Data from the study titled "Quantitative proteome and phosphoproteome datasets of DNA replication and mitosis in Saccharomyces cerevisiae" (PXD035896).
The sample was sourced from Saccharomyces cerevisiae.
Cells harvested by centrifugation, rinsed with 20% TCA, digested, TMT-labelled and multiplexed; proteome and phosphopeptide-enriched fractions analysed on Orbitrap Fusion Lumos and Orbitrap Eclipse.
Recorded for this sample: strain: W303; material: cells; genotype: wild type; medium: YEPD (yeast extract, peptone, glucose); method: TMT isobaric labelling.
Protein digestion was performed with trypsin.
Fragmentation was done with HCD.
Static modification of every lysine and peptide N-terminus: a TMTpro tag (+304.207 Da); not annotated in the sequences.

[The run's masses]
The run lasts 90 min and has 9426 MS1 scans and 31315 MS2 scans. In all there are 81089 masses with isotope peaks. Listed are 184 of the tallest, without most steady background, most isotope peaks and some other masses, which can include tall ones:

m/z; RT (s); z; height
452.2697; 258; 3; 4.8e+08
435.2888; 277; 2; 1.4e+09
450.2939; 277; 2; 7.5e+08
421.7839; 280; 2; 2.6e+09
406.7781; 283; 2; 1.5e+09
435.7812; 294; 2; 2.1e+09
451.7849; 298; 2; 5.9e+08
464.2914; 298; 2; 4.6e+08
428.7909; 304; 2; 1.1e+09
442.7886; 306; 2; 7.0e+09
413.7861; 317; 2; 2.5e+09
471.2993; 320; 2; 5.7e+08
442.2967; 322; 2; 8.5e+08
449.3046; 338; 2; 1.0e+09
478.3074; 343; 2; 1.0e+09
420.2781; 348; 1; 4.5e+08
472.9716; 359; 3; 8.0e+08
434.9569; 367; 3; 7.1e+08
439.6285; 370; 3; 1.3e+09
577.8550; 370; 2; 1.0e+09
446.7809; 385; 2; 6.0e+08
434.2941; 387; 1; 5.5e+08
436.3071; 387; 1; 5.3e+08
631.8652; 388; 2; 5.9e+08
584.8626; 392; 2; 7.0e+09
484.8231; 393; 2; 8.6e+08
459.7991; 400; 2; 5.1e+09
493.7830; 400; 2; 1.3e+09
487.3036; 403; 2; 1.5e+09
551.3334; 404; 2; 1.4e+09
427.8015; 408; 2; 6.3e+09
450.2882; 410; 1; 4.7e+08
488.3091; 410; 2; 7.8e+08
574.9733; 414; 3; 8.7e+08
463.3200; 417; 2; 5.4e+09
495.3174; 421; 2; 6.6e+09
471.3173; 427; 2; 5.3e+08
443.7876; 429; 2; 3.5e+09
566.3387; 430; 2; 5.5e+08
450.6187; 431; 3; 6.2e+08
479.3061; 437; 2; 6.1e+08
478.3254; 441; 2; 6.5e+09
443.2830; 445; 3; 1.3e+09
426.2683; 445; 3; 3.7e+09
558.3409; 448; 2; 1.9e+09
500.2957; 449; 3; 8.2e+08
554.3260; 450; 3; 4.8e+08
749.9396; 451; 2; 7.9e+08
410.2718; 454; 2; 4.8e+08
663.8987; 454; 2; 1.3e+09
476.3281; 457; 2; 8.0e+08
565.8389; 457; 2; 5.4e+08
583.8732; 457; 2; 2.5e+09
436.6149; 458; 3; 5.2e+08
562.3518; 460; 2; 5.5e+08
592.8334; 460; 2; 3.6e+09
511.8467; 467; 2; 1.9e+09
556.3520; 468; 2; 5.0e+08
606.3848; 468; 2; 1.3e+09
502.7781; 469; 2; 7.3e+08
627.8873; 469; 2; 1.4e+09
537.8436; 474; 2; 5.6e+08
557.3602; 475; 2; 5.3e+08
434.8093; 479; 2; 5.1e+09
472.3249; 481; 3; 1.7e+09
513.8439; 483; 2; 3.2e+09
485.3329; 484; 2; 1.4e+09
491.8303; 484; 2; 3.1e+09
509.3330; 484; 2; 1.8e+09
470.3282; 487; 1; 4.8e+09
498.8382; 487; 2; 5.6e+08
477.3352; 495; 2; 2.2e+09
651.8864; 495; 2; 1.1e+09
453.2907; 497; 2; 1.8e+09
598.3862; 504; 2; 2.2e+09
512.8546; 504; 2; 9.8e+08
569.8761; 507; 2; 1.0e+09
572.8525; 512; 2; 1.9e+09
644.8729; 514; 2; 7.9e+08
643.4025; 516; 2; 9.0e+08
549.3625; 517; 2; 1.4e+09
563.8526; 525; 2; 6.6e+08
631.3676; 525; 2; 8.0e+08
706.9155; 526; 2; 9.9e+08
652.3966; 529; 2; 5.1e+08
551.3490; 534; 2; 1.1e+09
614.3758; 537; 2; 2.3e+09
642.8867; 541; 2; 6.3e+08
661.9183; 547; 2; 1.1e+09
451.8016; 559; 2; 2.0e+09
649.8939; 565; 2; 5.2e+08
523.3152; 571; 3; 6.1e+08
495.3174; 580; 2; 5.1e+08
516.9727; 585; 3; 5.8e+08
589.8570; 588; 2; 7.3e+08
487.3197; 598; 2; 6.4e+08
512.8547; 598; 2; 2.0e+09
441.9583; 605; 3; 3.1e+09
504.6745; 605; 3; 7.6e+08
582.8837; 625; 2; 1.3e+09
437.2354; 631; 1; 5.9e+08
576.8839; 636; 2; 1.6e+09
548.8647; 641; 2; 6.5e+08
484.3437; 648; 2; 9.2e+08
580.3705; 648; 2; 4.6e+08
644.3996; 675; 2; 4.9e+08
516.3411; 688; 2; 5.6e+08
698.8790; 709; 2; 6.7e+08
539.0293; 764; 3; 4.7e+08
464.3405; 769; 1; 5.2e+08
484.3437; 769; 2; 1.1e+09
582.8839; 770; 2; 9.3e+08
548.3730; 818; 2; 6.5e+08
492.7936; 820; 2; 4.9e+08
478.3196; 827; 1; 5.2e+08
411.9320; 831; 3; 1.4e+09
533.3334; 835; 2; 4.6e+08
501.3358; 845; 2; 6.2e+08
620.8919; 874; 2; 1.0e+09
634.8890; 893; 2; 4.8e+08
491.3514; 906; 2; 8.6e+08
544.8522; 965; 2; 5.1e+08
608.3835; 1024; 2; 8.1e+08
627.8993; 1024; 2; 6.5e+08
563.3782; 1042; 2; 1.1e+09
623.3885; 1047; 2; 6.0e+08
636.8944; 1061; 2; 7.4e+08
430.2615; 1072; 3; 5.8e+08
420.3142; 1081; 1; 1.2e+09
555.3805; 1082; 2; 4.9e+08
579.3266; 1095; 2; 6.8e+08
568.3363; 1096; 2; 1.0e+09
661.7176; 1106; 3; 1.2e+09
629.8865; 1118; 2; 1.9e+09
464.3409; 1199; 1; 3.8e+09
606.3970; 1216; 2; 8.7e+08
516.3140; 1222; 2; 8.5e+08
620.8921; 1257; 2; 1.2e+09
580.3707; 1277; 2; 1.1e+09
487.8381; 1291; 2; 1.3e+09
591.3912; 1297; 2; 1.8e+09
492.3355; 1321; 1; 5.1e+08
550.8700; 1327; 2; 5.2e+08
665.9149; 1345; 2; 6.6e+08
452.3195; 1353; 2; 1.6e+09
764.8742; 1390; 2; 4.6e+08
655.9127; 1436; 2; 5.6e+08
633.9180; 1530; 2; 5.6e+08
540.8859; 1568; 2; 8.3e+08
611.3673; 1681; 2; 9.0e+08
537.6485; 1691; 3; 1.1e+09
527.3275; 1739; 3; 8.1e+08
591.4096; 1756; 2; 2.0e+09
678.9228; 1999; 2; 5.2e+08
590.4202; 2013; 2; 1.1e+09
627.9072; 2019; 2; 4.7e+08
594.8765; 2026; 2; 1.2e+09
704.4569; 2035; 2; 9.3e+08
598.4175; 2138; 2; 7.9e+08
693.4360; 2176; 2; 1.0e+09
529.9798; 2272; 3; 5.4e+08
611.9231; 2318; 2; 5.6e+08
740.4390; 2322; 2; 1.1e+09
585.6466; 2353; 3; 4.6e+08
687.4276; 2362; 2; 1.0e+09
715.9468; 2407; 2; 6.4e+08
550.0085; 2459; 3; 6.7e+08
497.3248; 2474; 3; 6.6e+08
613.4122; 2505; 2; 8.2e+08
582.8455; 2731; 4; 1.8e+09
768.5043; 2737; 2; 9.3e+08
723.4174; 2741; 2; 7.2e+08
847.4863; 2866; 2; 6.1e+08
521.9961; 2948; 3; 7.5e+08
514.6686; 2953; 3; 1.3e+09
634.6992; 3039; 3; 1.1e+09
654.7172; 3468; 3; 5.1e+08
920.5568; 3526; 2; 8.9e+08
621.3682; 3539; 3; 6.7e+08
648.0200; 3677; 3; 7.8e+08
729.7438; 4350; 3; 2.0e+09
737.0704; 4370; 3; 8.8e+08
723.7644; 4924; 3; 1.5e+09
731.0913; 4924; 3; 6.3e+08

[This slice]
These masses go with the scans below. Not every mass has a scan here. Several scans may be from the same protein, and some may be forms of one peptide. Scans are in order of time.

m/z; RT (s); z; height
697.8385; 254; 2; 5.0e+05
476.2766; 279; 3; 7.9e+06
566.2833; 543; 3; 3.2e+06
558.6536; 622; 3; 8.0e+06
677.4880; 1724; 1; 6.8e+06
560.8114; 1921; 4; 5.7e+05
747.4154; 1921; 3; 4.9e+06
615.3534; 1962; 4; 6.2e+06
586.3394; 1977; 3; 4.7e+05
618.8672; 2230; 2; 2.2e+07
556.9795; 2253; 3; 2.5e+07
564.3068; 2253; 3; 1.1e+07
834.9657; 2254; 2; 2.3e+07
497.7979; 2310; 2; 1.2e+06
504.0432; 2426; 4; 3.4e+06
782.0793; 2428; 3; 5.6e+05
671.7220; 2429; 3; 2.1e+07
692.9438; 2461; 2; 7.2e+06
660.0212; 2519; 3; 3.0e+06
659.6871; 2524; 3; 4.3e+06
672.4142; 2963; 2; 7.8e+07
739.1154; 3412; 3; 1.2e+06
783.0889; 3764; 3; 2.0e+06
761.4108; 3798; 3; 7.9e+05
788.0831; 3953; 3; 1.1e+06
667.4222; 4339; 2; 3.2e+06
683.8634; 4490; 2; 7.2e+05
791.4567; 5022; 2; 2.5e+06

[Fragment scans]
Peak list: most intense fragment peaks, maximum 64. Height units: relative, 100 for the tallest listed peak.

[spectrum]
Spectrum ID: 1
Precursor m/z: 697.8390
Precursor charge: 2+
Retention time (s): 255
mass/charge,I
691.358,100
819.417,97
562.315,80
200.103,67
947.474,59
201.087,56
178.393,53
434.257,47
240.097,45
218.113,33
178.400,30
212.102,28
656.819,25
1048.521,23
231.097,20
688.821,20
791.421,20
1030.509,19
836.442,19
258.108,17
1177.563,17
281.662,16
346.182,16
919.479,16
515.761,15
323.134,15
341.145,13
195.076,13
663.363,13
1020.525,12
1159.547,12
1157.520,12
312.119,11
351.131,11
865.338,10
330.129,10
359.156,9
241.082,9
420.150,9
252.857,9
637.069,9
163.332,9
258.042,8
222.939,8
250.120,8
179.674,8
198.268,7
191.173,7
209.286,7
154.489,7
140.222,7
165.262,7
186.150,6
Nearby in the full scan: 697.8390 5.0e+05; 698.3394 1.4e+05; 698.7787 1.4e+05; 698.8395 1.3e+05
Interpretation: EQEQQTEQA - 99%
Source protein: Polyadenylate-binding protein, cytoplasmic and nuclear (PAB1, P04147)
Assigned peaks: y(2)-H2O at 200.103; y(2)-NH3 at 201.087; y(2) at 218.113; internal-TE at 231.097; internal-QE-H2O at 240.097; internal-QE at 258.108; y(3)-NH3 at 330.129; internal-QTE-H2O at 341.145; internal-QTE at 359.156; b(1) at 434.257; b(2) at 562.315; a(3) at 663.363; b(3) at 691.358; a(4) at 791.421; b(4) at 819.417; a(5) at 919.479; b(5) at 947.474; a(6) at 1020.525; b(6)-H2O at 1030.509; b(6) at 1048.521; b(7)-H2O at 1159.547; b(7) at 1177.563

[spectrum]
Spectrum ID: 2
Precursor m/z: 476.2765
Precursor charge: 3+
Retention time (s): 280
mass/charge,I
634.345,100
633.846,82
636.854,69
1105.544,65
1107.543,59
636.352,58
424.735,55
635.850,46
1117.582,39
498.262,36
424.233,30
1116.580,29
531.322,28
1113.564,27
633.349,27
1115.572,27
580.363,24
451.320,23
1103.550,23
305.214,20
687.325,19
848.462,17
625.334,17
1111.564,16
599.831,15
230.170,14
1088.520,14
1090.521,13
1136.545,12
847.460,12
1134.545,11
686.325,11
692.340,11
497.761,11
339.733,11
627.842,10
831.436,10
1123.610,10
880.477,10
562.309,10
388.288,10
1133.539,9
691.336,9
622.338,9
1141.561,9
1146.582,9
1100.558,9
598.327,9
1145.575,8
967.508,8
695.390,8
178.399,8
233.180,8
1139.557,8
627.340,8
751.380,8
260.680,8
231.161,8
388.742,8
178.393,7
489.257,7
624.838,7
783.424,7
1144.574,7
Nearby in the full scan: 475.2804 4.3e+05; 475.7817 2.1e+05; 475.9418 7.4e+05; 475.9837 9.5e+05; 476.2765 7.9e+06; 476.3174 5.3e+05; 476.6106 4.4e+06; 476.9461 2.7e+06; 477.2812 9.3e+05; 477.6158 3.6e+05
Interpretation: RSPSDEK - 90%
Source protein: Transposon Ty1-BL Gag-Pol polyprotein (TY1B-BL, Q12490) (or a close relative)
Assigned peaks: b(1)^2 at 231.161; cleaved tag at 305.214; b(5)^2 at 424.233; y(1) at 451.320; b(2)-NH3 at 531.322; y(2) at 580.363; y(3) at 695.390; b(5) at 847.460

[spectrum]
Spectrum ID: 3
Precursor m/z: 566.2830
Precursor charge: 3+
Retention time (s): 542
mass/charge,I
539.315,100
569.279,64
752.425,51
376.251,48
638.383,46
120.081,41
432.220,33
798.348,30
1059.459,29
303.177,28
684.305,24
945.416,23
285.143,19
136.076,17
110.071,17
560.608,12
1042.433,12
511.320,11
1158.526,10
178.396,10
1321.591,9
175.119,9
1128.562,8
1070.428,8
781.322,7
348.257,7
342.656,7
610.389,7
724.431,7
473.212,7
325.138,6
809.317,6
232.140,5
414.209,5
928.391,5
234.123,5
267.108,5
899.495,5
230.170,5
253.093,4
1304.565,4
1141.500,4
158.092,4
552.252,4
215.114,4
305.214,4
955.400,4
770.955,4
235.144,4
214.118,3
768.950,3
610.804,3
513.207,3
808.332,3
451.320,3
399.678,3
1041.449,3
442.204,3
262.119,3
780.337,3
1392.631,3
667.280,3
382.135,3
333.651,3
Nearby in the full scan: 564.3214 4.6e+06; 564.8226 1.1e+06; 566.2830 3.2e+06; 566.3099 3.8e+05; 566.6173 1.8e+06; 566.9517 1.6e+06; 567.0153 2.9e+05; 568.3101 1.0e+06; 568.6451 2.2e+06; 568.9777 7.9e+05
Interpretation: AYVNFNDHEAGR - 99%
Source protein: Polyadenylate-binding protein, cytoplasmic and nuclear (PAB1, P04147)
Assigned peaks: H immonium at 110.071; F immonium at 120.081; Y immonium at 136.076; y(1)-NH3 at 158.092; y(1) at 175.119; internal-VN at 214.118; y(2)-NH3 at 215.114; y(2) at 232.140; internal-NF-CO at 234.123; internal-DH at 253.093; internal-NF at 262.119; internal-HE at 267.108; y(5)^2 at 285.143; y(3) at 303.177; cleaved tag at 305.214; y(6)-H2O^2 at 333.651; y(6)^2 at 342.656; a(1) at 348.257; b(1) at 376.251; internal-DHE at 382.135; y(7)^2 at 399.678; y(4)-H2O at 414.209; y(4) at 432.220; y(8)^2 at 473.212; a(2) at 511.320; b(2) at 539.315; y(5)-NH3 at 552.252; prec-NH3^3 at 560.608; y(5) at 569.279; a(3) at 610.389; b(3) at 638.383; y(6)-NH3 at 667.280; y(6) at 684.305; a(4) at 724.431; b(4) at 752.425; y(7)-H2O at 780.337; y(7)-NH3 at 781.322; y(7) at 798.348; b(5) at 899.495; y(8)-NH3 at 928.391; y(8) at 945.416; y(9)-H2O at 1041.449; y(9)-NH3 at 1042.433; y(9) at 1059.459; b(7) at 1128.562; y(10)-NH3 at 1141.500; y(10) at 1158.526; y(11)-NH3 at 1304.565; y(11) at 1321.591

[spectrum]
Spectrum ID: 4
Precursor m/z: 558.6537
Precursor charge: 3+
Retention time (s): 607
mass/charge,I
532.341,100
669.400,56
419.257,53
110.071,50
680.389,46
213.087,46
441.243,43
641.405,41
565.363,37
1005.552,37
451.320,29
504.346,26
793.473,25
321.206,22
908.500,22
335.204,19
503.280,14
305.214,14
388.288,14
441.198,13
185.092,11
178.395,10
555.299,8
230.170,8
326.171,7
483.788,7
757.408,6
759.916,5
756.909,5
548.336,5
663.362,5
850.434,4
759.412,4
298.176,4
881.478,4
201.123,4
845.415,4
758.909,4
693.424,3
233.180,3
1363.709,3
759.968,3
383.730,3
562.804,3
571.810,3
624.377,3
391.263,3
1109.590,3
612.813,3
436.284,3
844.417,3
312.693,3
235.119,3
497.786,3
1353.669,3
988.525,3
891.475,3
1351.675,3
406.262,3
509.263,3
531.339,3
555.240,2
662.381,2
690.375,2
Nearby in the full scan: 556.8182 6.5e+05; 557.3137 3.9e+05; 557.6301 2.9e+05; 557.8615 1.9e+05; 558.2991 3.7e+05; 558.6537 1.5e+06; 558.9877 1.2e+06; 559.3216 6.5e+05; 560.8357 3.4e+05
Interpretation: NLHPDIDNK - 99%
Source protein: Polyadenylate-binding protein, cytoplasmic and nuclear (PAB1, P04147)
Assigned peaks: H immonium at 110.071; internal-PD-CO at 185.092; internal-PD at 213.087; internal-HP at 235.119; cleaved tag at 305.214; internal-PDI at 326.171; b(3)^2 at 335.204; b(4)^2 at 383.730; a(1) at 391.263; b(1) at 419.257; internal-PDID at 441.198; b(5)^2 at 441.243; y(1) at 451.320; b(6)^2 at 497.786; y(6)^2 at 503.280; a(2) at 504.346; b(2) at 532.341; y(2)-NH3 at 548.336; internal-PDIDN at 555.240; b(7)^2 at 555.299; y(7)-H2O^2 at 562.804; y(2) at 565.363; y(7)^2 at 571.810; a(3) at 641.405; y(3)-H2O at 662.381; y(3)-NH3 at 663.362; b(3) at 669.400; y(3) at 680.389; y(4) at 793.473; b(5) at 881.478; y(5)-NH3 at 891.475; y(5) at 908.500; y(6)-NH3 at 988.525; y(6) at 1005.552; b(7) at 1109.590

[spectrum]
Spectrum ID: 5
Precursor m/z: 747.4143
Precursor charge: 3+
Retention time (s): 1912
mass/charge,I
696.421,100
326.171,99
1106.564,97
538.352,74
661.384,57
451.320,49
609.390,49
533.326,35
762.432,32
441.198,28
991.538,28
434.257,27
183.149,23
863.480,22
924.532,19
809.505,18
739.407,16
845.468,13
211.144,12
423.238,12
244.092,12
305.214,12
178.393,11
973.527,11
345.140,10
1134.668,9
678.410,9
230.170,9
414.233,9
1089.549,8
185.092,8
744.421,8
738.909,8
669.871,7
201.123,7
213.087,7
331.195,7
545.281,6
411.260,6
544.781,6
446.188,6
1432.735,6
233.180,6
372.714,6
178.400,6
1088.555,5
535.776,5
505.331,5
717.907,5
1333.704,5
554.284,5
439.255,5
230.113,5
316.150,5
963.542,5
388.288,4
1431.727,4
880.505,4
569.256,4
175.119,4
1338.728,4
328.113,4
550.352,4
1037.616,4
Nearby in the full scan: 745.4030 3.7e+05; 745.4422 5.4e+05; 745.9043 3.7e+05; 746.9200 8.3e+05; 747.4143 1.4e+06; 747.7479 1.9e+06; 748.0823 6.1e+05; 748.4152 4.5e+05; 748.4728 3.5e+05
Interpretation: EVQTTQDPLDISASK - 99%
Source protein: Transposon Ty1-BL Gag-Pol polyprotein (TY1B-BL, Q12490) (or a close relative)
Assigned peaks: internal-PL-CO at 183.149; internal-DP-CO at 185.092; internal-IS at 201.123; internal-PL at 211.144; internal-DP at 213.087; internal-QT at 230.113; internal-QD at 244.092; cleaved tag at 305.214; internal-DIS at 316.150; internal-DPL at 326.171; internal-TQD at 345.140; b(1) at 434.257; internal-PLDI at 439.255; internal-DPLD at 441.198; internal-TTQD at 446.188; y(1) at 451.320; a(2) at 505.331; b(2) at 533.326; y(2) at 538.352; y(3) at 609.390; b(3) at 661.384; y(4)-H2O at 678.410; y(4) at 696.421; b(4)-H2O at 744.421; b(4) at 762.432; y(5) at 809.505; b(5)-H2O at 845.468; b(5) at 863.480; y(6) at 924.532; a(6) at 963.542; b(6)-H2O at 973.527; b(6) at 991.538; y(7) at 1037.616; b(7)-H2O at 1088.555; b(7)-NH3 at 1089.549; b(7) at 1106.564; y(8) at 1134.668; b(10) at 1431.727; b(10)+i at 1432.735

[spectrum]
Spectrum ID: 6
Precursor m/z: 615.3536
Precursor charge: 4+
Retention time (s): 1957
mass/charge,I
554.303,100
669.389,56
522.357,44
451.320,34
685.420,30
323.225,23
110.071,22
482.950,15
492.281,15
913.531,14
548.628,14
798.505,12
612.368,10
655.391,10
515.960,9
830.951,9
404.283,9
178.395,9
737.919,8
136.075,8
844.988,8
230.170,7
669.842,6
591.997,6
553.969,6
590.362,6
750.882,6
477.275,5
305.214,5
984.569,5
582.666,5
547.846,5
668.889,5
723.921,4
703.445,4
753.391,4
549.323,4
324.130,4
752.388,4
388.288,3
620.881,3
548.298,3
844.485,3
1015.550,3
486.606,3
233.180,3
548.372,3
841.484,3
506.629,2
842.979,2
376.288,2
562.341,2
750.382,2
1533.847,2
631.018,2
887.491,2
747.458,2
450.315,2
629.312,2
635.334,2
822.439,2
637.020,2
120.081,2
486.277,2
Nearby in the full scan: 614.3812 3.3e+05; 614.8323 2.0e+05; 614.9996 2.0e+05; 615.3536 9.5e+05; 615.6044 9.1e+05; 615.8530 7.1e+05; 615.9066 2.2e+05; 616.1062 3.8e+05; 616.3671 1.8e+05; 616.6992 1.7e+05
Interpretation: no reliable match

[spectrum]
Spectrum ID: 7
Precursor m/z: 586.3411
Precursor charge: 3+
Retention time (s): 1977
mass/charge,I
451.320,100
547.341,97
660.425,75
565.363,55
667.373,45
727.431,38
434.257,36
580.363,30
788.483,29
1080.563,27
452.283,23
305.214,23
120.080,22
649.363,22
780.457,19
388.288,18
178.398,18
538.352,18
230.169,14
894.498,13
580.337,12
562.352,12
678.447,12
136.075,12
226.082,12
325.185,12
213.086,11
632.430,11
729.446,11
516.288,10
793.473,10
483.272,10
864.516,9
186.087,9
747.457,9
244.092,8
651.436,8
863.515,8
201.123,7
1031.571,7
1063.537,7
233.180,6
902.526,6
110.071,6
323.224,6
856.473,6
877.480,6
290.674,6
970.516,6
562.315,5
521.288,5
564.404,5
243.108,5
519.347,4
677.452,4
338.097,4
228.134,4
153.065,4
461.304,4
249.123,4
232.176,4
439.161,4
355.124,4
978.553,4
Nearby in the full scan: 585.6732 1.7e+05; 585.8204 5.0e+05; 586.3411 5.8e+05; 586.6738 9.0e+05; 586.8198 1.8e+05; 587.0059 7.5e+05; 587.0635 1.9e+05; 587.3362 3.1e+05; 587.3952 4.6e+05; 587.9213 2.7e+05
Interpretation: EILSM[Oxidation]PDLSK - 99%
Source protein: Succinate dehydrogenase assembly factor 2, mitochondrial (SDH5, Q08230)
Assigned peaks: internal-LS at 201.123; internal-PD at 213.086; cleaved tag at 305.214; b(1) at 434.257; y(1) at 451.320; a(2) at 519.347; y(2) at 538.352; b(2) at 547.341; prec-H2O^3 at 580.337; a(3) at 632.430; y(3) at 651.436; b(3) at 660.425; b(4)-H2O at 729.446; b(4) at 747.457; y(5) at 863.515; b(5) at 894.498; y(7)-NH3 at 1080.563

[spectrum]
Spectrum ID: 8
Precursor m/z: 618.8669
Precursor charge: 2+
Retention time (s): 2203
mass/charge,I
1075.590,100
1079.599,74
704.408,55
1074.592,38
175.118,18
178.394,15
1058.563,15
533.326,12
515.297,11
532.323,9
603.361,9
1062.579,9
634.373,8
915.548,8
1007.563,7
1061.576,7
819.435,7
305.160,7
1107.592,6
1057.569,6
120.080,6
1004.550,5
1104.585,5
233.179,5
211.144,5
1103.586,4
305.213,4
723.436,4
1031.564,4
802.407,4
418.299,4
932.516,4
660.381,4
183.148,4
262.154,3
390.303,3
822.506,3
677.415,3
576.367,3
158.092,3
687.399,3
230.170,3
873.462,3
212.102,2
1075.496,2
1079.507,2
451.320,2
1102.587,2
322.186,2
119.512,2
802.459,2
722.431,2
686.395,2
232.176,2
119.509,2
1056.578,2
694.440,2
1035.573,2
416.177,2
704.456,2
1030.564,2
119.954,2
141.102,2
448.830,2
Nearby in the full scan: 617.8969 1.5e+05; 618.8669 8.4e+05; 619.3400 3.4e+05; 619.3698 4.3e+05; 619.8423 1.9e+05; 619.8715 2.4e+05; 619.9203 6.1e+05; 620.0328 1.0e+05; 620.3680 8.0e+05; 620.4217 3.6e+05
Interpretation: LDTAPLFR - 99%
Source protein: Uncharacterized protein YLL056C (YLL056C, Q12177)
Assigned peaks: F immonium at 120.080; y(1)-NH3 at 158.092; y(1) at 175.118; y(2)-NH3 at 305.160; cleaved tag at 305.213; y(2) at 322.186; a(1) at 390.303; b(1) at 418.299; y(4)-NH3 at 515.297; y(4) at 532.323; b(2) at 533.326; y(5) at 603.361; b(3) at 634.373; y(6)-H2O at 686.395; b(4)-H2O at 687.399; y(6) at 704.408; y(7)-NH3 at 802.407; b(5) at 802.459; y(7) at 819.435; b(6) at 915.548

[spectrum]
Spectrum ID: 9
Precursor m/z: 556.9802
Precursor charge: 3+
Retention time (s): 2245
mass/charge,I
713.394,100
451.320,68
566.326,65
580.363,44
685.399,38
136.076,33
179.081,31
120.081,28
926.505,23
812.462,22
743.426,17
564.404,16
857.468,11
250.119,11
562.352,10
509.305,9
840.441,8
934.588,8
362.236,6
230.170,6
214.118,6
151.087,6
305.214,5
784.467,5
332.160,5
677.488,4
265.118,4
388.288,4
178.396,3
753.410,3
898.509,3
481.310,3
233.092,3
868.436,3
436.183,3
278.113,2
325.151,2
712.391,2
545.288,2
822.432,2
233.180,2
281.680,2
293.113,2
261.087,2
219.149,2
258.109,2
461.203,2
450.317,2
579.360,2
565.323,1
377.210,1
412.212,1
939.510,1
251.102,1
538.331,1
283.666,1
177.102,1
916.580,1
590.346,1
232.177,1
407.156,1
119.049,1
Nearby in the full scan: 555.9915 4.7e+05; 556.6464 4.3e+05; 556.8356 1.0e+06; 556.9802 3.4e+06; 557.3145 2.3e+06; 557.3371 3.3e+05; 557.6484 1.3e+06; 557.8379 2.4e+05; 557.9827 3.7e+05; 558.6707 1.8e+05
Interpretation: GFGFVNYEK - 99%
Source protein: Polyadenylate-binding protein, cytoplasmic and nuclear (PAB1, P04147)
Assigned peaks: F immonium at 120.081; Y immonium at 136.076; internal-VN at 214.118; internal-NY-CO at 250.119; internal-YE-CO at 265.118; internal-NY at 278.113; y(2)-H2O^2 at 281.680; internal-YE at 293.113; cleaved tag at 305.214; b(1) at 362.236; internal-NYE at 407.156; y(1) at 451.320; a(2) at 481.310; b(2) at 509.305; a(3) at 538.331; y(2)-H2O at 562.352; b(3) at 566.326; y(2) at 580.363; a(4) at 685.399; b(4) at 713.394; y(3) at 743.426; a(5) at 784.467; b(5) at 812.462; y(4)-NH3 at 840.441; y(4) at 857.468; a(6) at 898.509; b(6) at 926.505; y(5)-NH3 at 939.510

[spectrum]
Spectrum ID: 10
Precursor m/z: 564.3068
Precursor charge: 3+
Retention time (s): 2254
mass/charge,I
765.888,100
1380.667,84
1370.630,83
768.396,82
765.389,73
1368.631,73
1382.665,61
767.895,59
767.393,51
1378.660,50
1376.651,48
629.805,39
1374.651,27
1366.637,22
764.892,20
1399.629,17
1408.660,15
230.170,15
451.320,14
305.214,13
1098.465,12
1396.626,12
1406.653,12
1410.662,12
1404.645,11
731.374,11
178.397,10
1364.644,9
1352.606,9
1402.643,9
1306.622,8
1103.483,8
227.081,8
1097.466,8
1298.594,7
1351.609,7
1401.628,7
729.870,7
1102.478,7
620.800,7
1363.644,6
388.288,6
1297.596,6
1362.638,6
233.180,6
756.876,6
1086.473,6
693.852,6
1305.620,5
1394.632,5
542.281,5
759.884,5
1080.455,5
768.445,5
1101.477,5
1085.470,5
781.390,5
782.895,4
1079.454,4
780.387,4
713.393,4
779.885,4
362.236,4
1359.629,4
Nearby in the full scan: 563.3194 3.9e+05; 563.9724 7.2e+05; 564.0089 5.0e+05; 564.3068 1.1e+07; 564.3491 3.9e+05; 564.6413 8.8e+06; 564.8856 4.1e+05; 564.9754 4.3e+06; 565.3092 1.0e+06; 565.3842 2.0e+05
Interpretation: unassigned

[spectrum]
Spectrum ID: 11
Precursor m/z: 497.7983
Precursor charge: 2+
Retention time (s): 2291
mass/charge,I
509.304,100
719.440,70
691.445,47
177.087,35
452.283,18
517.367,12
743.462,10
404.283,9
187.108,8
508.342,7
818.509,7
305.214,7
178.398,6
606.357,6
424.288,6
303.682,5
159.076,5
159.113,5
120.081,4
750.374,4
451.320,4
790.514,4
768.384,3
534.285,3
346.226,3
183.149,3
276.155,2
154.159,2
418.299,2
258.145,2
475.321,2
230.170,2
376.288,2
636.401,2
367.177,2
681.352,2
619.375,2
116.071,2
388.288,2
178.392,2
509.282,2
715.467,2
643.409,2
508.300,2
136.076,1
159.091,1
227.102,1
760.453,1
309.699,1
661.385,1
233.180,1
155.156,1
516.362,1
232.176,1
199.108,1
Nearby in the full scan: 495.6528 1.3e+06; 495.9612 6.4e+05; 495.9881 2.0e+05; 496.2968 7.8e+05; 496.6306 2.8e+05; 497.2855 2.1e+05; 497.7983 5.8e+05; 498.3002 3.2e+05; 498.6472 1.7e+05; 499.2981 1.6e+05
Interpretation: FGPIVSA - 95%
Source protein: Polyadenylate-binding protein, cytoplasmic and nuclear (PAB1, P04147)
Assigned peaks: F immonium at 120.081; y(2)-H2O at 159.076; internal-VS-CO at 159.113; y(2) at 177.087; internal-VS at 187.108; y(3)-H2O at 258.145; y(3) at 276.155; cleaved tag at 305.214; a(1) at 424.288; b(1) at 452.283; b(2) at 509.304; b(3) at 606.357; a(4) at 691.445; b(4) at 719.440; a(5) at 790.514; b(5) at 818.509

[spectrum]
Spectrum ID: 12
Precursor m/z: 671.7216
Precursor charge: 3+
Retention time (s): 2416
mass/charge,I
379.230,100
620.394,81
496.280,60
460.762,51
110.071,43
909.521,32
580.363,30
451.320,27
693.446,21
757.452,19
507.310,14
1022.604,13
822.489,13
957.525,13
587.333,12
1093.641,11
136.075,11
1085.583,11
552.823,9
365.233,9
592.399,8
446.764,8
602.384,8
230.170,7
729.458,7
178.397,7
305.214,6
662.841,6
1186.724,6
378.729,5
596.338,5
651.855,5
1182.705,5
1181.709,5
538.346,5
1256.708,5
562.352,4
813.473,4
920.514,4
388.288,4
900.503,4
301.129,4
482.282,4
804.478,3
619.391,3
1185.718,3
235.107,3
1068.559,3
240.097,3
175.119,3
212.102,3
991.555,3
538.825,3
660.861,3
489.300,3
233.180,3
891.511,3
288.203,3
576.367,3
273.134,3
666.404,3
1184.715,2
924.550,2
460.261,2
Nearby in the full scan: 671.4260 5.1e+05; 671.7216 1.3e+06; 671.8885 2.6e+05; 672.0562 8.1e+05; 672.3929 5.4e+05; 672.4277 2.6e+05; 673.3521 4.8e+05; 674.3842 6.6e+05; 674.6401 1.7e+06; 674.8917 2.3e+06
Interpretation: TTLHYALSELEK - 99%
Source protein: Hypoxanthine-guanine phosphoribosyltransferase (HPT1, Q04178)
Assigned peaks: H immonium at 110.071; Y immonium at 136.075; internal-YA at 235.107; internal-HY-CO at 273.134; internal-HY at 301.129; cleaved tag at 305.214; b(4)^2 at 379.230; y(1) at 451.320; b(5)^2 at 460.762; b(2)-H2O at 489.300; b(6)^2 at 496.280; b(2) at 507.310; b(7)^2 at 552.823; y(2)-H2O at 562.352; y(2) at 580.363; b(8)-H2O^2 at 587.333; a(3) at 592.399; b(8)^2 at 596.338; b(3)-H2O at 602.384; b(3) at 620.394; b(9)-H2O^2 at 651.855; b(9)^2 at 660.861; y(3) at 693.446; a(4) at 729.458; b(4) at 757.452; y(4)-H2O at 804.478; y(4) at 822.489; y(5)-H2O at 891.511; y(5) at 909.521; b(5) at 920.514; b(6) at 991.555; y(6) at 1022.604; y(7) at 1093.641; y(8) at 1256.708

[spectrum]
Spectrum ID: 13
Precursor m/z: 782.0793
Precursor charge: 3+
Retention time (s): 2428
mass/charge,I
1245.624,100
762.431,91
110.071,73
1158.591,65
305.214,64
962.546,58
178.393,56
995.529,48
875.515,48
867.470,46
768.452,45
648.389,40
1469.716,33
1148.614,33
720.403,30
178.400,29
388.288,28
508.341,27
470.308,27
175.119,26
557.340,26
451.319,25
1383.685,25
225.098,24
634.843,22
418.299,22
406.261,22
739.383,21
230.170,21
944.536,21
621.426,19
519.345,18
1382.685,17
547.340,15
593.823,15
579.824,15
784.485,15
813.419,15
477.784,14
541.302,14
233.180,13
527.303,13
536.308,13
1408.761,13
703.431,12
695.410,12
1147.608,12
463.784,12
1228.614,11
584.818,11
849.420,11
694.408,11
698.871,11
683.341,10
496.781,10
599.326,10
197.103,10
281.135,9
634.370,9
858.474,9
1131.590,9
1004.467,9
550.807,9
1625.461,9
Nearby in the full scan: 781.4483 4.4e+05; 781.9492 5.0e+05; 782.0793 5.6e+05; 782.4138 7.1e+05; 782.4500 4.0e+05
Interpretation: TLENISHSYQFYSPVVR - 99%
Source protein: U3 small nucleolar RNA-associated protein 22 (UTP22, P53254)
Assigned peaks: H immonium at 110.071; y(1) at 175.119; internal-SH-CO at 197.103; internal-SH at 225.098; cleaved tag at 305.214; b(1) at 406.261; y(4) at 470.308; b(2) at 519.345; b(7)-H2O^2 at 541.302; y(5) at 557.340; b(8)-H2O^2 at 584.818; b(8)^2 at 593.823; b(3) at 648.389; y(6) at 720.403; b(10)^2 at 739.383; b(4) at 762.431; y(7) at 867.470; b(5) at 875.515; b(6)-H2O at 944.536; b(6) at 962.546; y(8) at 995.529; y(9) at 1158.591; y(10) at 1245.624; y(11) at 1382.685; y(11)+i at 1383.685; y(12) at 1469.716

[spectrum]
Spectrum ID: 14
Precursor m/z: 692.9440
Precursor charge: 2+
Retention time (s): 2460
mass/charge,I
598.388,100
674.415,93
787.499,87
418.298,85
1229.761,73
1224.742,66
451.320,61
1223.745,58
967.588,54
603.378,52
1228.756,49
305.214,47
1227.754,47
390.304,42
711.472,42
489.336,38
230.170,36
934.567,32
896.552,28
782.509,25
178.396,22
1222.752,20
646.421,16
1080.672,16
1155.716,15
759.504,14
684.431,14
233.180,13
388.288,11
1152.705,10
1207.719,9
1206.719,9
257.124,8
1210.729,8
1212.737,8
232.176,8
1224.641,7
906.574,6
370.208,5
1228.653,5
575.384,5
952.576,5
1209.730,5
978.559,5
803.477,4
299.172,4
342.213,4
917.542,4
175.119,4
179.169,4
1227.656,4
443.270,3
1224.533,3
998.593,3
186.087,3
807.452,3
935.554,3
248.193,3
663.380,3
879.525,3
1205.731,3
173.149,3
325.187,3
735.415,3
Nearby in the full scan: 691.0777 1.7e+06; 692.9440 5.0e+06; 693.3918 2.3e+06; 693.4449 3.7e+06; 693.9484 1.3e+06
Interpretation: IANAIFK - 99%
Source protein: Coenzyme A biosynthesis protein 3 (CAB3, P36076)
Assigned peaks: internal-AN at 186.087; internal-ANA at 257.124; internal-NAI at 299.172; cleaved tag at 305.214; internal-ANAI at 370.208; a(1) at 390.304; b(1) at 418.298; y(1) at 451.320; b(2) at 489.336; a(3) at 575.384; y(2) at 598.388; b(3) at 603.378; a(4) at 646.421; b(4) at 674.415; prec-NH3^2 at 684.431; y(3) at 711.472; a(5) at 759.504; y(4) at 782.509; b(5) at 787.499; y(5)-NH3 at 879.525; y(5) at 896.552; a(6) at 906.574; b(6)-NH3 at 917.542; b(6) at 934.567; y(6) at 967.588

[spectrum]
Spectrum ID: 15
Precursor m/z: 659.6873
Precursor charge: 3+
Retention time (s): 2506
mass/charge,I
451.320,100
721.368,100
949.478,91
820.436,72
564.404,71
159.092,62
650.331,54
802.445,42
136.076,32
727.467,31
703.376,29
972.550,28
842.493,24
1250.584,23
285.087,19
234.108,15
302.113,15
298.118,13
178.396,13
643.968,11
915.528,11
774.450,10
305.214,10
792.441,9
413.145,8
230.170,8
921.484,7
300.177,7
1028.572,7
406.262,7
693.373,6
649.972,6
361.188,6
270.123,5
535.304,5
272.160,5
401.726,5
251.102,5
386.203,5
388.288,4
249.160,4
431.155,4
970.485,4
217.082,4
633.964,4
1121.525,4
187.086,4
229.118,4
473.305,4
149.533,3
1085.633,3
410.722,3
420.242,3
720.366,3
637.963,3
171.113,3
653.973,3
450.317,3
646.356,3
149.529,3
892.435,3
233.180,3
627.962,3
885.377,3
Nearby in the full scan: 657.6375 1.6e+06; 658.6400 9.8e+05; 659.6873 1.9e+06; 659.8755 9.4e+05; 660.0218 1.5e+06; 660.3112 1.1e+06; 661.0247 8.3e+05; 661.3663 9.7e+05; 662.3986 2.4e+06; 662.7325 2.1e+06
Interpretation: TEDAVEWDYLK - 99%
Source protein: Glucan 1,3-beta-glucosidase 2 (EXG2, P52911)
Assigned peaks: Y immonium at 136.076; W immonium at 159.092; internal-AV at 171.113; internal-VE at 229.118; internal-WD at 302.113; cleaved tag at 305.214; b(1) at 406.262; internal-EWD-H2O at 413.145; internal-EWD at 431.155; y(1) at 451.320; b(2) at 535.304; y(2) at 564.404; b(3) at 650.331; a(4) at 693.373; b(4) at 721.368; y(3) at 727.467; a(5) at 792.441; b(5) at 820.436; y(4) at 842.493; a(6) at 921.484; b(6) at 949.478; y(5) at 1028.572; b(8) at 1250.584

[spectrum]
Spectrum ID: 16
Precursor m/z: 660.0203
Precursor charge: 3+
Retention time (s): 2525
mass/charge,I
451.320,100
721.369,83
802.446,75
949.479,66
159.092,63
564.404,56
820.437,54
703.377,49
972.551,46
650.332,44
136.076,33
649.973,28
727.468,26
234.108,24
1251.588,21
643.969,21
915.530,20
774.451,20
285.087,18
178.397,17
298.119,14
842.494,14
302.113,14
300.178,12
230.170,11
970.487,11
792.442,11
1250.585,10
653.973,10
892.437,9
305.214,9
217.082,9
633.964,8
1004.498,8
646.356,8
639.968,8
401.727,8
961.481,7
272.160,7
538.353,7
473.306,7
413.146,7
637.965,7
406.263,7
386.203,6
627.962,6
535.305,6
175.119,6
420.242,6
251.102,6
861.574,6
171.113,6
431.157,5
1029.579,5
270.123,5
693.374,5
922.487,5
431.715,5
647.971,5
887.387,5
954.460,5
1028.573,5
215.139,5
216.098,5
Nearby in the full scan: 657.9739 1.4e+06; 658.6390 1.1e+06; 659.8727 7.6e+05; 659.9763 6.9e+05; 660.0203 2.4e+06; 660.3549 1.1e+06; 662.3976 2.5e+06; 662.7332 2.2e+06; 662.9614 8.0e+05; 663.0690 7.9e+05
Interpretation: TEDAVEWDYLK via the M+1 peak - 99%
Source protein: Glucan 1,3-beta-glucosidase 2 (EXG2, P52911)
Assigned peaks: Y immonium at 136.076; W immonium at 159.092; internal-AV at 171.113; internal-WD at 302.113; cleaved tag at 305.214; b(1) at 406.263; internal-EWD-H2O at 413.146; internal-EWD at 431.157; y(1) at 451.320; b(2) at 535.305; y(2) at 564.404; b(3) at 650.332; a(4) at 693.374; b(4) at 721.369; y(3) at 727.468; a(5) at 792.442; b(5) at 820.437; y(4) at 842.494; b(6) at 949.479; y(5) at 1028.573; y(5)+i at 1029.579; b(8) at 1250.585; b(8)+i at 1251.588

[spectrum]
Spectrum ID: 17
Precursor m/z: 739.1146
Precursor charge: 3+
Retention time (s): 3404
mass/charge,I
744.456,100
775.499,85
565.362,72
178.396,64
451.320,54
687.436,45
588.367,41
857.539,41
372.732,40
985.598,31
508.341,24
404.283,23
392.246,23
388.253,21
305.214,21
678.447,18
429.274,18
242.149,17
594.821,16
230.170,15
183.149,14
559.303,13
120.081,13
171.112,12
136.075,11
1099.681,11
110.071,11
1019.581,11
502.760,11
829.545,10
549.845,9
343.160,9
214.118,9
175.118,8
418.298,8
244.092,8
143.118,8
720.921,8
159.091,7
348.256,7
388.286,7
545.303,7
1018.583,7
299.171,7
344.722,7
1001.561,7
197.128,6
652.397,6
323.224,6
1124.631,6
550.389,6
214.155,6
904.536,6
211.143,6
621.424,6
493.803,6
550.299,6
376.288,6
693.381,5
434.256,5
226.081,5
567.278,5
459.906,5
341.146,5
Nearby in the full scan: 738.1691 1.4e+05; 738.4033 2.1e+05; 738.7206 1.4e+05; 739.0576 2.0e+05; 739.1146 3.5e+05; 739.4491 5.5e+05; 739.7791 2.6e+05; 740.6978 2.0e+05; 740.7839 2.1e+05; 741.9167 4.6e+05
Interpretation: SPVVGIQIVNEPLGGK - 99%
Source protein: Glucan 1,3-beta-glucosidase 2 (EXG2, P52911)
Assigned peaks: internal-GI-CO at 143.118; internal-GI at 171.112; internal-PL-CO at 183.149; internal-PV at 197.128; internal-PL at 211.143; internal-VN at 214.118; internal-IQ-CO at 214.155; internal-NE-H2O at 226.081; internal-IQ at 242.149; internal-NE at 244.092; internal-GIQ at 299.171; cleaved tag at 305.214; internal-NEP at 341.146; internal-VNE at 343.160; y(5)^2 at 388.253; b(1) at 392.246; y(1) at 451.320; y(2) at 508.341; y(3) at 565.362; b(3) at 588.367; y(4) at 678.447; b(4) at 687.436; b(5) at 744.456; y(5) at 775.499; a(6) at 829.545; b(6) at 857.539; y(6) at 904.536; b(7) at 985.598; y(7)-NH3 at 1001.561; y(7) at 1018.583

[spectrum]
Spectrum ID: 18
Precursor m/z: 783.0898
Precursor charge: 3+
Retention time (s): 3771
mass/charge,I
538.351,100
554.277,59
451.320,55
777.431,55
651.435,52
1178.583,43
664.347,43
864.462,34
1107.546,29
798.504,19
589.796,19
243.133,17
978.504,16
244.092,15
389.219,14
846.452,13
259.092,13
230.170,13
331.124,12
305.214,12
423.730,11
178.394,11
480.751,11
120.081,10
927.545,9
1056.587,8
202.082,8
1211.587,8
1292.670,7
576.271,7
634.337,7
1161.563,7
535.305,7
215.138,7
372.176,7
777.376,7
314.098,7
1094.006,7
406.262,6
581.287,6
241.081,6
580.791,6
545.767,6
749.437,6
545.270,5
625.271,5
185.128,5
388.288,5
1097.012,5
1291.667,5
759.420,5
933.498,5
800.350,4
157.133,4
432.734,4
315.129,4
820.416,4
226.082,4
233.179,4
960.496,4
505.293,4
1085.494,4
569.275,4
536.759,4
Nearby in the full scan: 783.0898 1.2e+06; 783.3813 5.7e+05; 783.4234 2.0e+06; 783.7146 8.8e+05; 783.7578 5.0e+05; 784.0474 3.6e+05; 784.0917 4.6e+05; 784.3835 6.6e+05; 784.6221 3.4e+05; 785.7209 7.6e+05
Interpretation: TEEISNEALEEFISK - 99%
Source protein: Protein SEY1 (SEY1, Q99287)
Assigned peaks: F immonium at 120.081; internal-AL-CO at 157.133; internal-AL at 185.128; internal-SN at 202.082; internal-EI-CO at 215.138; internal-NE-H2O at 226.082; internal-EE-H2O at 241.081; internal-EI at 243.133; internal-NE at 244.092; internal-EE at 259.092; cleaved tag at 305.214; internal-NEA at 315.129; internal-SNE at 331.124; internal-EEI at 372.176; b(1) at 406.262; y(1) at 451.320; b(2) at 535.305; y(2) at 538.351; y(3) at 651.435; b(3) at 664.347; a(4) at 749.437; b(4)-H2O at 759.420; b(4) at 777.431; y(4) at 798.504; b(5)-H2O at 846.452; b(5) at 864.462; y(5) at 927.545; b(6)-H2O at 960.496; b(6) at 978.504; y(6) at 1056.587; b(7) at 1107.546; b(8)-NH3 at 1161.563; b(8) at 1178.583; b(9) at 1291.667; b(9)+i at 1292.670

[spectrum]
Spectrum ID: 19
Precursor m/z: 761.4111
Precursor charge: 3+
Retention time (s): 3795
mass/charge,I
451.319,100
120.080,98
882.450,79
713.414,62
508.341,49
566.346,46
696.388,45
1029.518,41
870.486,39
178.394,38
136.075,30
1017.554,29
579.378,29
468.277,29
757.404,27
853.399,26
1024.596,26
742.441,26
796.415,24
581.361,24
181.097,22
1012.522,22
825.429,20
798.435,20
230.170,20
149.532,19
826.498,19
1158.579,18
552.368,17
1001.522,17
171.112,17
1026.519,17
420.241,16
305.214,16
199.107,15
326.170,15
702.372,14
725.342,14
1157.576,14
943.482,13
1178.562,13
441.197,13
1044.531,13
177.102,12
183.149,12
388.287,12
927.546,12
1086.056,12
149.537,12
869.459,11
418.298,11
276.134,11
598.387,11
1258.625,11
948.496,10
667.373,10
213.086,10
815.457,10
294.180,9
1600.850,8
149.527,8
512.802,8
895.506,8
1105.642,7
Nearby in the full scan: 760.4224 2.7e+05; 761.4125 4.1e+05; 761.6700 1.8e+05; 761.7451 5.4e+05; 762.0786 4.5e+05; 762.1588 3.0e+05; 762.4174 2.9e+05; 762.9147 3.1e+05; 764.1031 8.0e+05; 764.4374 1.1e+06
Interpretation: YIDEGFQTPTLFDK - 99%
Source protein: U3 small nucleolar RNA-associated protein 22 (UTP22, P53254)
Assigned peaks: F immonium at 120.080; Y immonium at 136.075; internal-TP-CO at 171.112; internal-TP-H2O at 181.097; internal-TP at 199.107; internal-FQ at 276.134; cleaved tag at 305.214; y(1) at 451.319; b(1) at 468.277; y(6)^2 at 512.802; y(2) at 566.346; b(2) at 581.361; b(3) at 696.388; y(3) at 713.414; b(4) at 825.429; y(4) at 826.498; b(5) at 882.450; y(5) at 927.546; a(6) at 1001.522; y(6) at 1024.596; b(6) at 1029.518; b(7) at 1157.576; b(7)+i at 1158.579; b(8) at 1258.625

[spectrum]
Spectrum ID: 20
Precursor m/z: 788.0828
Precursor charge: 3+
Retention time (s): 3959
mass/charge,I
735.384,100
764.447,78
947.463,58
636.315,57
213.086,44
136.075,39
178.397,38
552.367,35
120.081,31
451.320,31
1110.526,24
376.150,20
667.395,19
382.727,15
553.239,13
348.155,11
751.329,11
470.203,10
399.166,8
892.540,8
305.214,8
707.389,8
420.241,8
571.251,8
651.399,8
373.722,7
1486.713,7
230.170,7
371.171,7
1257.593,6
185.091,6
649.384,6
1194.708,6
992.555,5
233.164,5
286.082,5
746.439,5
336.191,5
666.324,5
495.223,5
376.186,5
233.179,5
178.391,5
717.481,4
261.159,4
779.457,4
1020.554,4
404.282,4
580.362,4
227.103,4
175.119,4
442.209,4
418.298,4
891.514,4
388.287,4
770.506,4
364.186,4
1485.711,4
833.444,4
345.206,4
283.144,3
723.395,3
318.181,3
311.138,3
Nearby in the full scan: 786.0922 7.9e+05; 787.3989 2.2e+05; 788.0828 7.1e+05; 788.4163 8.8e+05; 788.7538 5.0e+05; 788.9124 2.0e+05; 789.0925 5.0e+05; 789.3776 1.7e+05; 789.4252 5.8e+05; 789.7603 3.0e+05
Interpretation: DTDVPDYFLDLPDTK - 99%
Source protein: Nuclear protein STH1/NPS1 (STH1, P32597)
Assigned peaks: F immonium at 120.081; Y immonium at 136.075; internal-PD-CO at 185.091; internal-PD at 213.086; internal-FL-CO at 233.164; internal-FL at 261.159; internal-YF-CO at 283.144; cleaved tag at 305.214; internal-YF at 311.138; y(4)-H2O^2 at 373.722; internal-PDY at 376.150; internal-FLD at 376.186; y(4)^2 at 382.727; b(1) at 420.241; y(1) at 451.320; y(2) at 552.367; b(3) at 636.315; y(3)-H2O at 649.384; y(3) at 667.395; a(4) at 707.389; b(4) at 735.384; y(4)-H2O at 746.439; internal-PDYFLD at 751.329; y(4) at 764.447; b(6) at 947.463; y(6) at 992.555; b(7) at 1110.526; b(8) at 1257.593; b(10) at 1485.711

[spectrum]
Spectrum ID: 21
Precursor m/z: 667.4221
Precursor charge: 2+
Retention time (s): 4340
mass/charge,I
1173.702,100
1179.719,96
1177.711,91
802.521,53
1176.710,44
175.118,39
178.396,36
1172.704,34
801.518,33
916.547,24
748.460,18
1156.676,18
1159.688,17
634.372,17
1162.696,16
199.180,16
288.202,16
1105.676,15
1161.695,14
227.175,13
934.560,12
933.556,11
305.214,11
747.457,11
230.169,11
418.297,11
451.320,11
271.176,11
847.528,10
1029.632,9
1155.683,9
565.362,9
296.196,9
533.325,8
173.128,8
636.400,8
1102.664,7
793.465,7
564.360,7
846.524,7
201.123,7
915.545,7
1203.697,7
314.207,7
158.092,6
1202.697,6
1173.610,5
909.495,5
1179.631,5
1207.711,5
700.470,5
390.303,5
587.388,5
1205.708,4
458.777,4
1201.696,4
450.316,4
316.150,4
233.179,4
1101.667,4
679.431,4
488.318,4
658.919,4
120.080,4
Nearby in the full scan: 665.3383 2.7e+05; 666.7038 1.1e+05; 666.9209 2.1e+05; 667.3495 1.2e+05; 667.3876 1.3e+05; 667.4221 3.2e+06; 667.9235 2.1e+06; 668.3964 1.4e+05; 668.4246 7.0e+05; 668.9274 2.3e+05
Interpretation: IDTIVSILR - 99%
Source protein: Protein SEY1 (SEY1, Q99287)
Assigned peaks: y(1)-NH3 at 158.092; y(1) at 175.118; y(2)-NH3 at 271.176; y(2) at 288.202; internal-TIV-H2O at 296.196; cleaved tag at 305.214; internal-TIV at 314.207; a(1) at 390.303; b(1) at 418.297; y(8)^2 at 458.777; y(4) at 488.318; b(2) at 533.325; y(5) at 587.388; b(3) at 634.372; y(6) at 700.470; b(4) at 747.457; y(7) at 801.518; b(5) at 846.524; b(6)-H2O at 915.545; y(8) at 916.547; b(6) at 933.556; b(6)+i at 934.560

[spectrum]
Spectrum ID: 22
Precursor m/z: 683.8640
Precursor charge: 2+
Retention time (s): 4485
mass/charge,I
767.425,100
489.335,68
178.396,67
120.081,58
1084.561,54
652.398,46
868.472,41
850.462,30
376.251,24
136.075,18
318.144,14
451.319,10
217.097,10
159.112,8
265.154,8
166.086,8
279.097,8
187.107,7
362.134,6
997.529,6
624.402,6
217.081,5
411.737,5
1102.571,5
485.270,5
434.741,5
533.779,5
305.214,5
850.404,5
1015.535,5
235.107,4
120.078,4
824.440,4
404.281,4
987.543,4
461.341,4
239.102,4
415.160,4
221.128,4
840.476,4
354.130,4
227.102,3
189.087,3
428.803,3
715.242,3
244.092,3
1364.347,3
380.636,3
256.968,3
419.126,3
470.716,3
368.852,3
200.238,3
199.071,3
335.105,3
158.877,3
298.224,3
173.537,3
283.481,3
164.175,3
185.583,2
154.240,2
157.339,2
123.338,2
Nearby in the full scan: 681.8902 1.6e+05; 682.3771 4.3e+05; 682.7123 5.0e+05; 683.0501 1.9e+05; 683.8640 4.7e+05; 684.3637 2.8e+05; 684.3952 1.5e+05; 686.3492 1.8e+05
Interpretation: ALYDTFSVF - 99%
Source protein: Polyadenylate-binding protein, cytoplasmic and nuclear (PAB1, P04147)
Assigned peaks: F immonium at 120.081; Y immonium at 136.075; internal-SV-CO at 159.112; y(1) at 166.086; internal-SV at 187.107; internal-DT-CO at 189.087; internal-DT-H2O at 199.071; internal-DT at 217.081; internal-FS-H2O at 217.097; internal-FS at 235.107; y(2) at 265.154; internal-YD at 279.097; cleaved tag at 305.214; b(1) at 376.251; a(2) at 461.341; b(2) at 489.335; a(3) at 624.402; b(3) at 652.398; b(4) at 767.425; a(5) at 840.476; b(5)-H2O at 850.462; b(5) at 868.472; a(6) at 987.543; b(6)-H2O at 997.529; b(6) at 1015.535; b(7)-H2O at 1084.561; b(7) at 1102.571

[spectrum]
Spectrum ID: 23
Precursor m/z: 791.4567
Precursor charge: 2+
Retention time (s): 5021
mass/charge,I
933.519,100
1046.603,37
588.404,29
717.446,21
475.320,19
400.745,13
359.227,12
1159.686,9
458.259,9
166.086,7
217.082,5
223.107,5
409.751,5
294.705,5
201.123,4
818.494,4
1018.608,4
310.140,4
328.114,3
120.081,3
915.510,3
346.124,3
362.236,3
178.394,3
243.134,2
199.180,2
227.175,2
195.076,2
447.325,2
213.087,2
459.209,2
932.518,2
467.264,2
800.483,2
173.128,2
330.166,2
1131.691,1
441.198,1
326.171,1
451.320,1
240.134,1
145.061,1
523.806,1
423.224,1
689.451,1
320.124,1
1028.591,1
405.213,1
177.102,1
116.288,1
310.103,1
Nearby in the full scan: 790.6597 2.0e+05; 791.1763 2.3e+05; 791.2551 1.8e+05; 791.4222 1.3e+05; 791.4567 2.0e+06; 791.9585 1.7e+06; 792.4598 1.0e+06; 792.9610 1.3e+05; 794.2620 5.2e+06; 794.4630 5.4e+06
Interpretation: GILETDLLLSGF - 99%
Source protein: Succinate dehydrogenase assembly factor 2, mitochondrial (SDH5, Q08230)
Assigned peaks: F immonium at 120.081; internal-SG at 145.061; y(1) at 166.086; internal-LS-CO at 173.128; internal-IL-CO at 199.180; internal-LS at 201.123; internal-TD at 217.082; y(2) at 223.107; internal-IL at 227.175; internal-LE at 243.134; y(3) at 310.140; internal-ETD-H2O at 328.114; internal-TDL at 330.166; internal-ETD at 346.124; b(1) at 362.236; y(4)-H2O at 405.213; y(4) at 423.224; a(2) at 447.325; internal-LETD at 459.209; b(2) at 475.320; b(3) at 588.404; a(4) at 689.451; b(4) at 717.446; b(5)-H2O at 800.483; b(5) at 818.494; b(6)-H2O at 915.510; b(6) at 933.519; a(7) at 1018.608; b(7)-H2O at 1028.591; b(7) at 1046.603; a(8) at 1131.691; b(8) at 1159.686

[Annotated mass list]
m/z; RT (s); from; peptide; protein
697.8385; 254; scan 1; EQEQQTEQA; PAB1
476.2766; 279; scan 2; RSPSDEK; TY1B-BL (or a close relative)
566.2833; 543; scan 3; AYVNFNDHEAGR; PAB1
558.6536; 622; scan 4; NLHPDIDNK; PAB1
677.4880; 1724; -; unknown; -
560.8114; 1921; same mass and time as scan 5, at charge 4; EVQTTQDPLDISASK; TY1B-BL (or a close relative)
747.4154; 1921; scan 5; EVQTTQDPLDISASK; TY1B-BL (or a close relative)
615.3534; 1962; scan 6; unknown; -
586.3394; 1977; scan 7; EILSM[Oxidation]PDLSK; SDH5
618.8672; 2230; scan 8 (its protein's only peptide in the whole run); LDTAPLFR; YLL056C (rests on one peptide)
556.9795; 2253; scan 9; GFGFVNYEK; PAB1
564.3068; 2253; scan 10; unknown; -
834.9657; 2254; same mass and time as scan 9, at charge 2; GFGFVNYEK; PAB1
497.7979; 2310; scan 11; FGPIVSA; PAB1
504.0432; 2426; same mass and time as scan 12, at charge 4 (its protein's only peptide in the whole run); TTLHYALSELEK; HPT1 (rests on one peptide)
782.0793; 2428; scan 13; TLENISHSYQFYSPVVR; UTP22
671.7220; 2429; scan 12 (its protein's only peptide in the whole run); TTLHYALSELEK; HPT1 (rests on one peptide)
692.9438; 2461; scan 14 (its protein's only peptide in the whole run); IANAIFK; CAB3 (rests on one peptide)
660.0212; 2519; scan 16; TEDAVEWDYLK via the M+1 peak; EXG2
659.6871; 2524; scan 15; TEDAVEWDYLK; EXG2
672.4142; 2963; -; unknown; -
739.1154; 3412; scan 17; SPVVGIQIVNEPLGGK; EXG2
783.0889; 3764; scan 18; TEEISNEALEEFISK; SEY1
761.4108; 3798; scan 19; YIDEGFQTPTLFDK; UTP22
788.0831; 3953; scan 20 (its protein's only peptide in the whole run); DTDVPDYFLDLPDTK; STH1 (rests on one peptide)
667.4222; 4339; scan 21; IDTIVSILR; SEY1
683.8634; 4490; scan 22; ALYDTFSVF; PAB1
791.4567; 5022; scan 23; GILETDLLLSGF; SDH5

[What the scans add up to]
- Scans 1, 3, 4, 9, 11 and 22: 6 peptides of Polyadenylate-binding protein, cytoplasmic and nuclear (PAB1, P04147). These scans cover residues 82-93, 132-149, 242-248, 260-268 and 569-577 of its 577 residues.
- Scans 2 and 5: 2 peptides of Transposon Ty1-BL Gag-Pol polyprotein (TY1B-BL, Q12490). These scans cover residues 25-39 and 362-368 of its 1755 residues. Each could also come from a close relative.
- Scans 7 and 23: 2 peptides of Succinate dehydrogenase assembly factor 2, mitochondrial (SDH5, Q08230). These scans cover residues 77-88 and 151-160 of its 162 residues.
- Scans 13 and 19: 2 peptides of U3 small nucleolar RNA-associated protein 22 (UTP22, P53254). These scans cover residues 457-470 and 898-914 of its 1237 residues.
- Scans 15, 16 and 17: 2 peptides of Glucan 1,3-beta-glucosidase 2 (EXG2, P52911). These scans cover residues 244-259 and 457-467 of its 562 residues.
- Scans 18 and 21: 2 peptides of Protein SEY1 (SEY1, Q99287). These scans cover residues 303-317 and 553-561 of its 776 residues.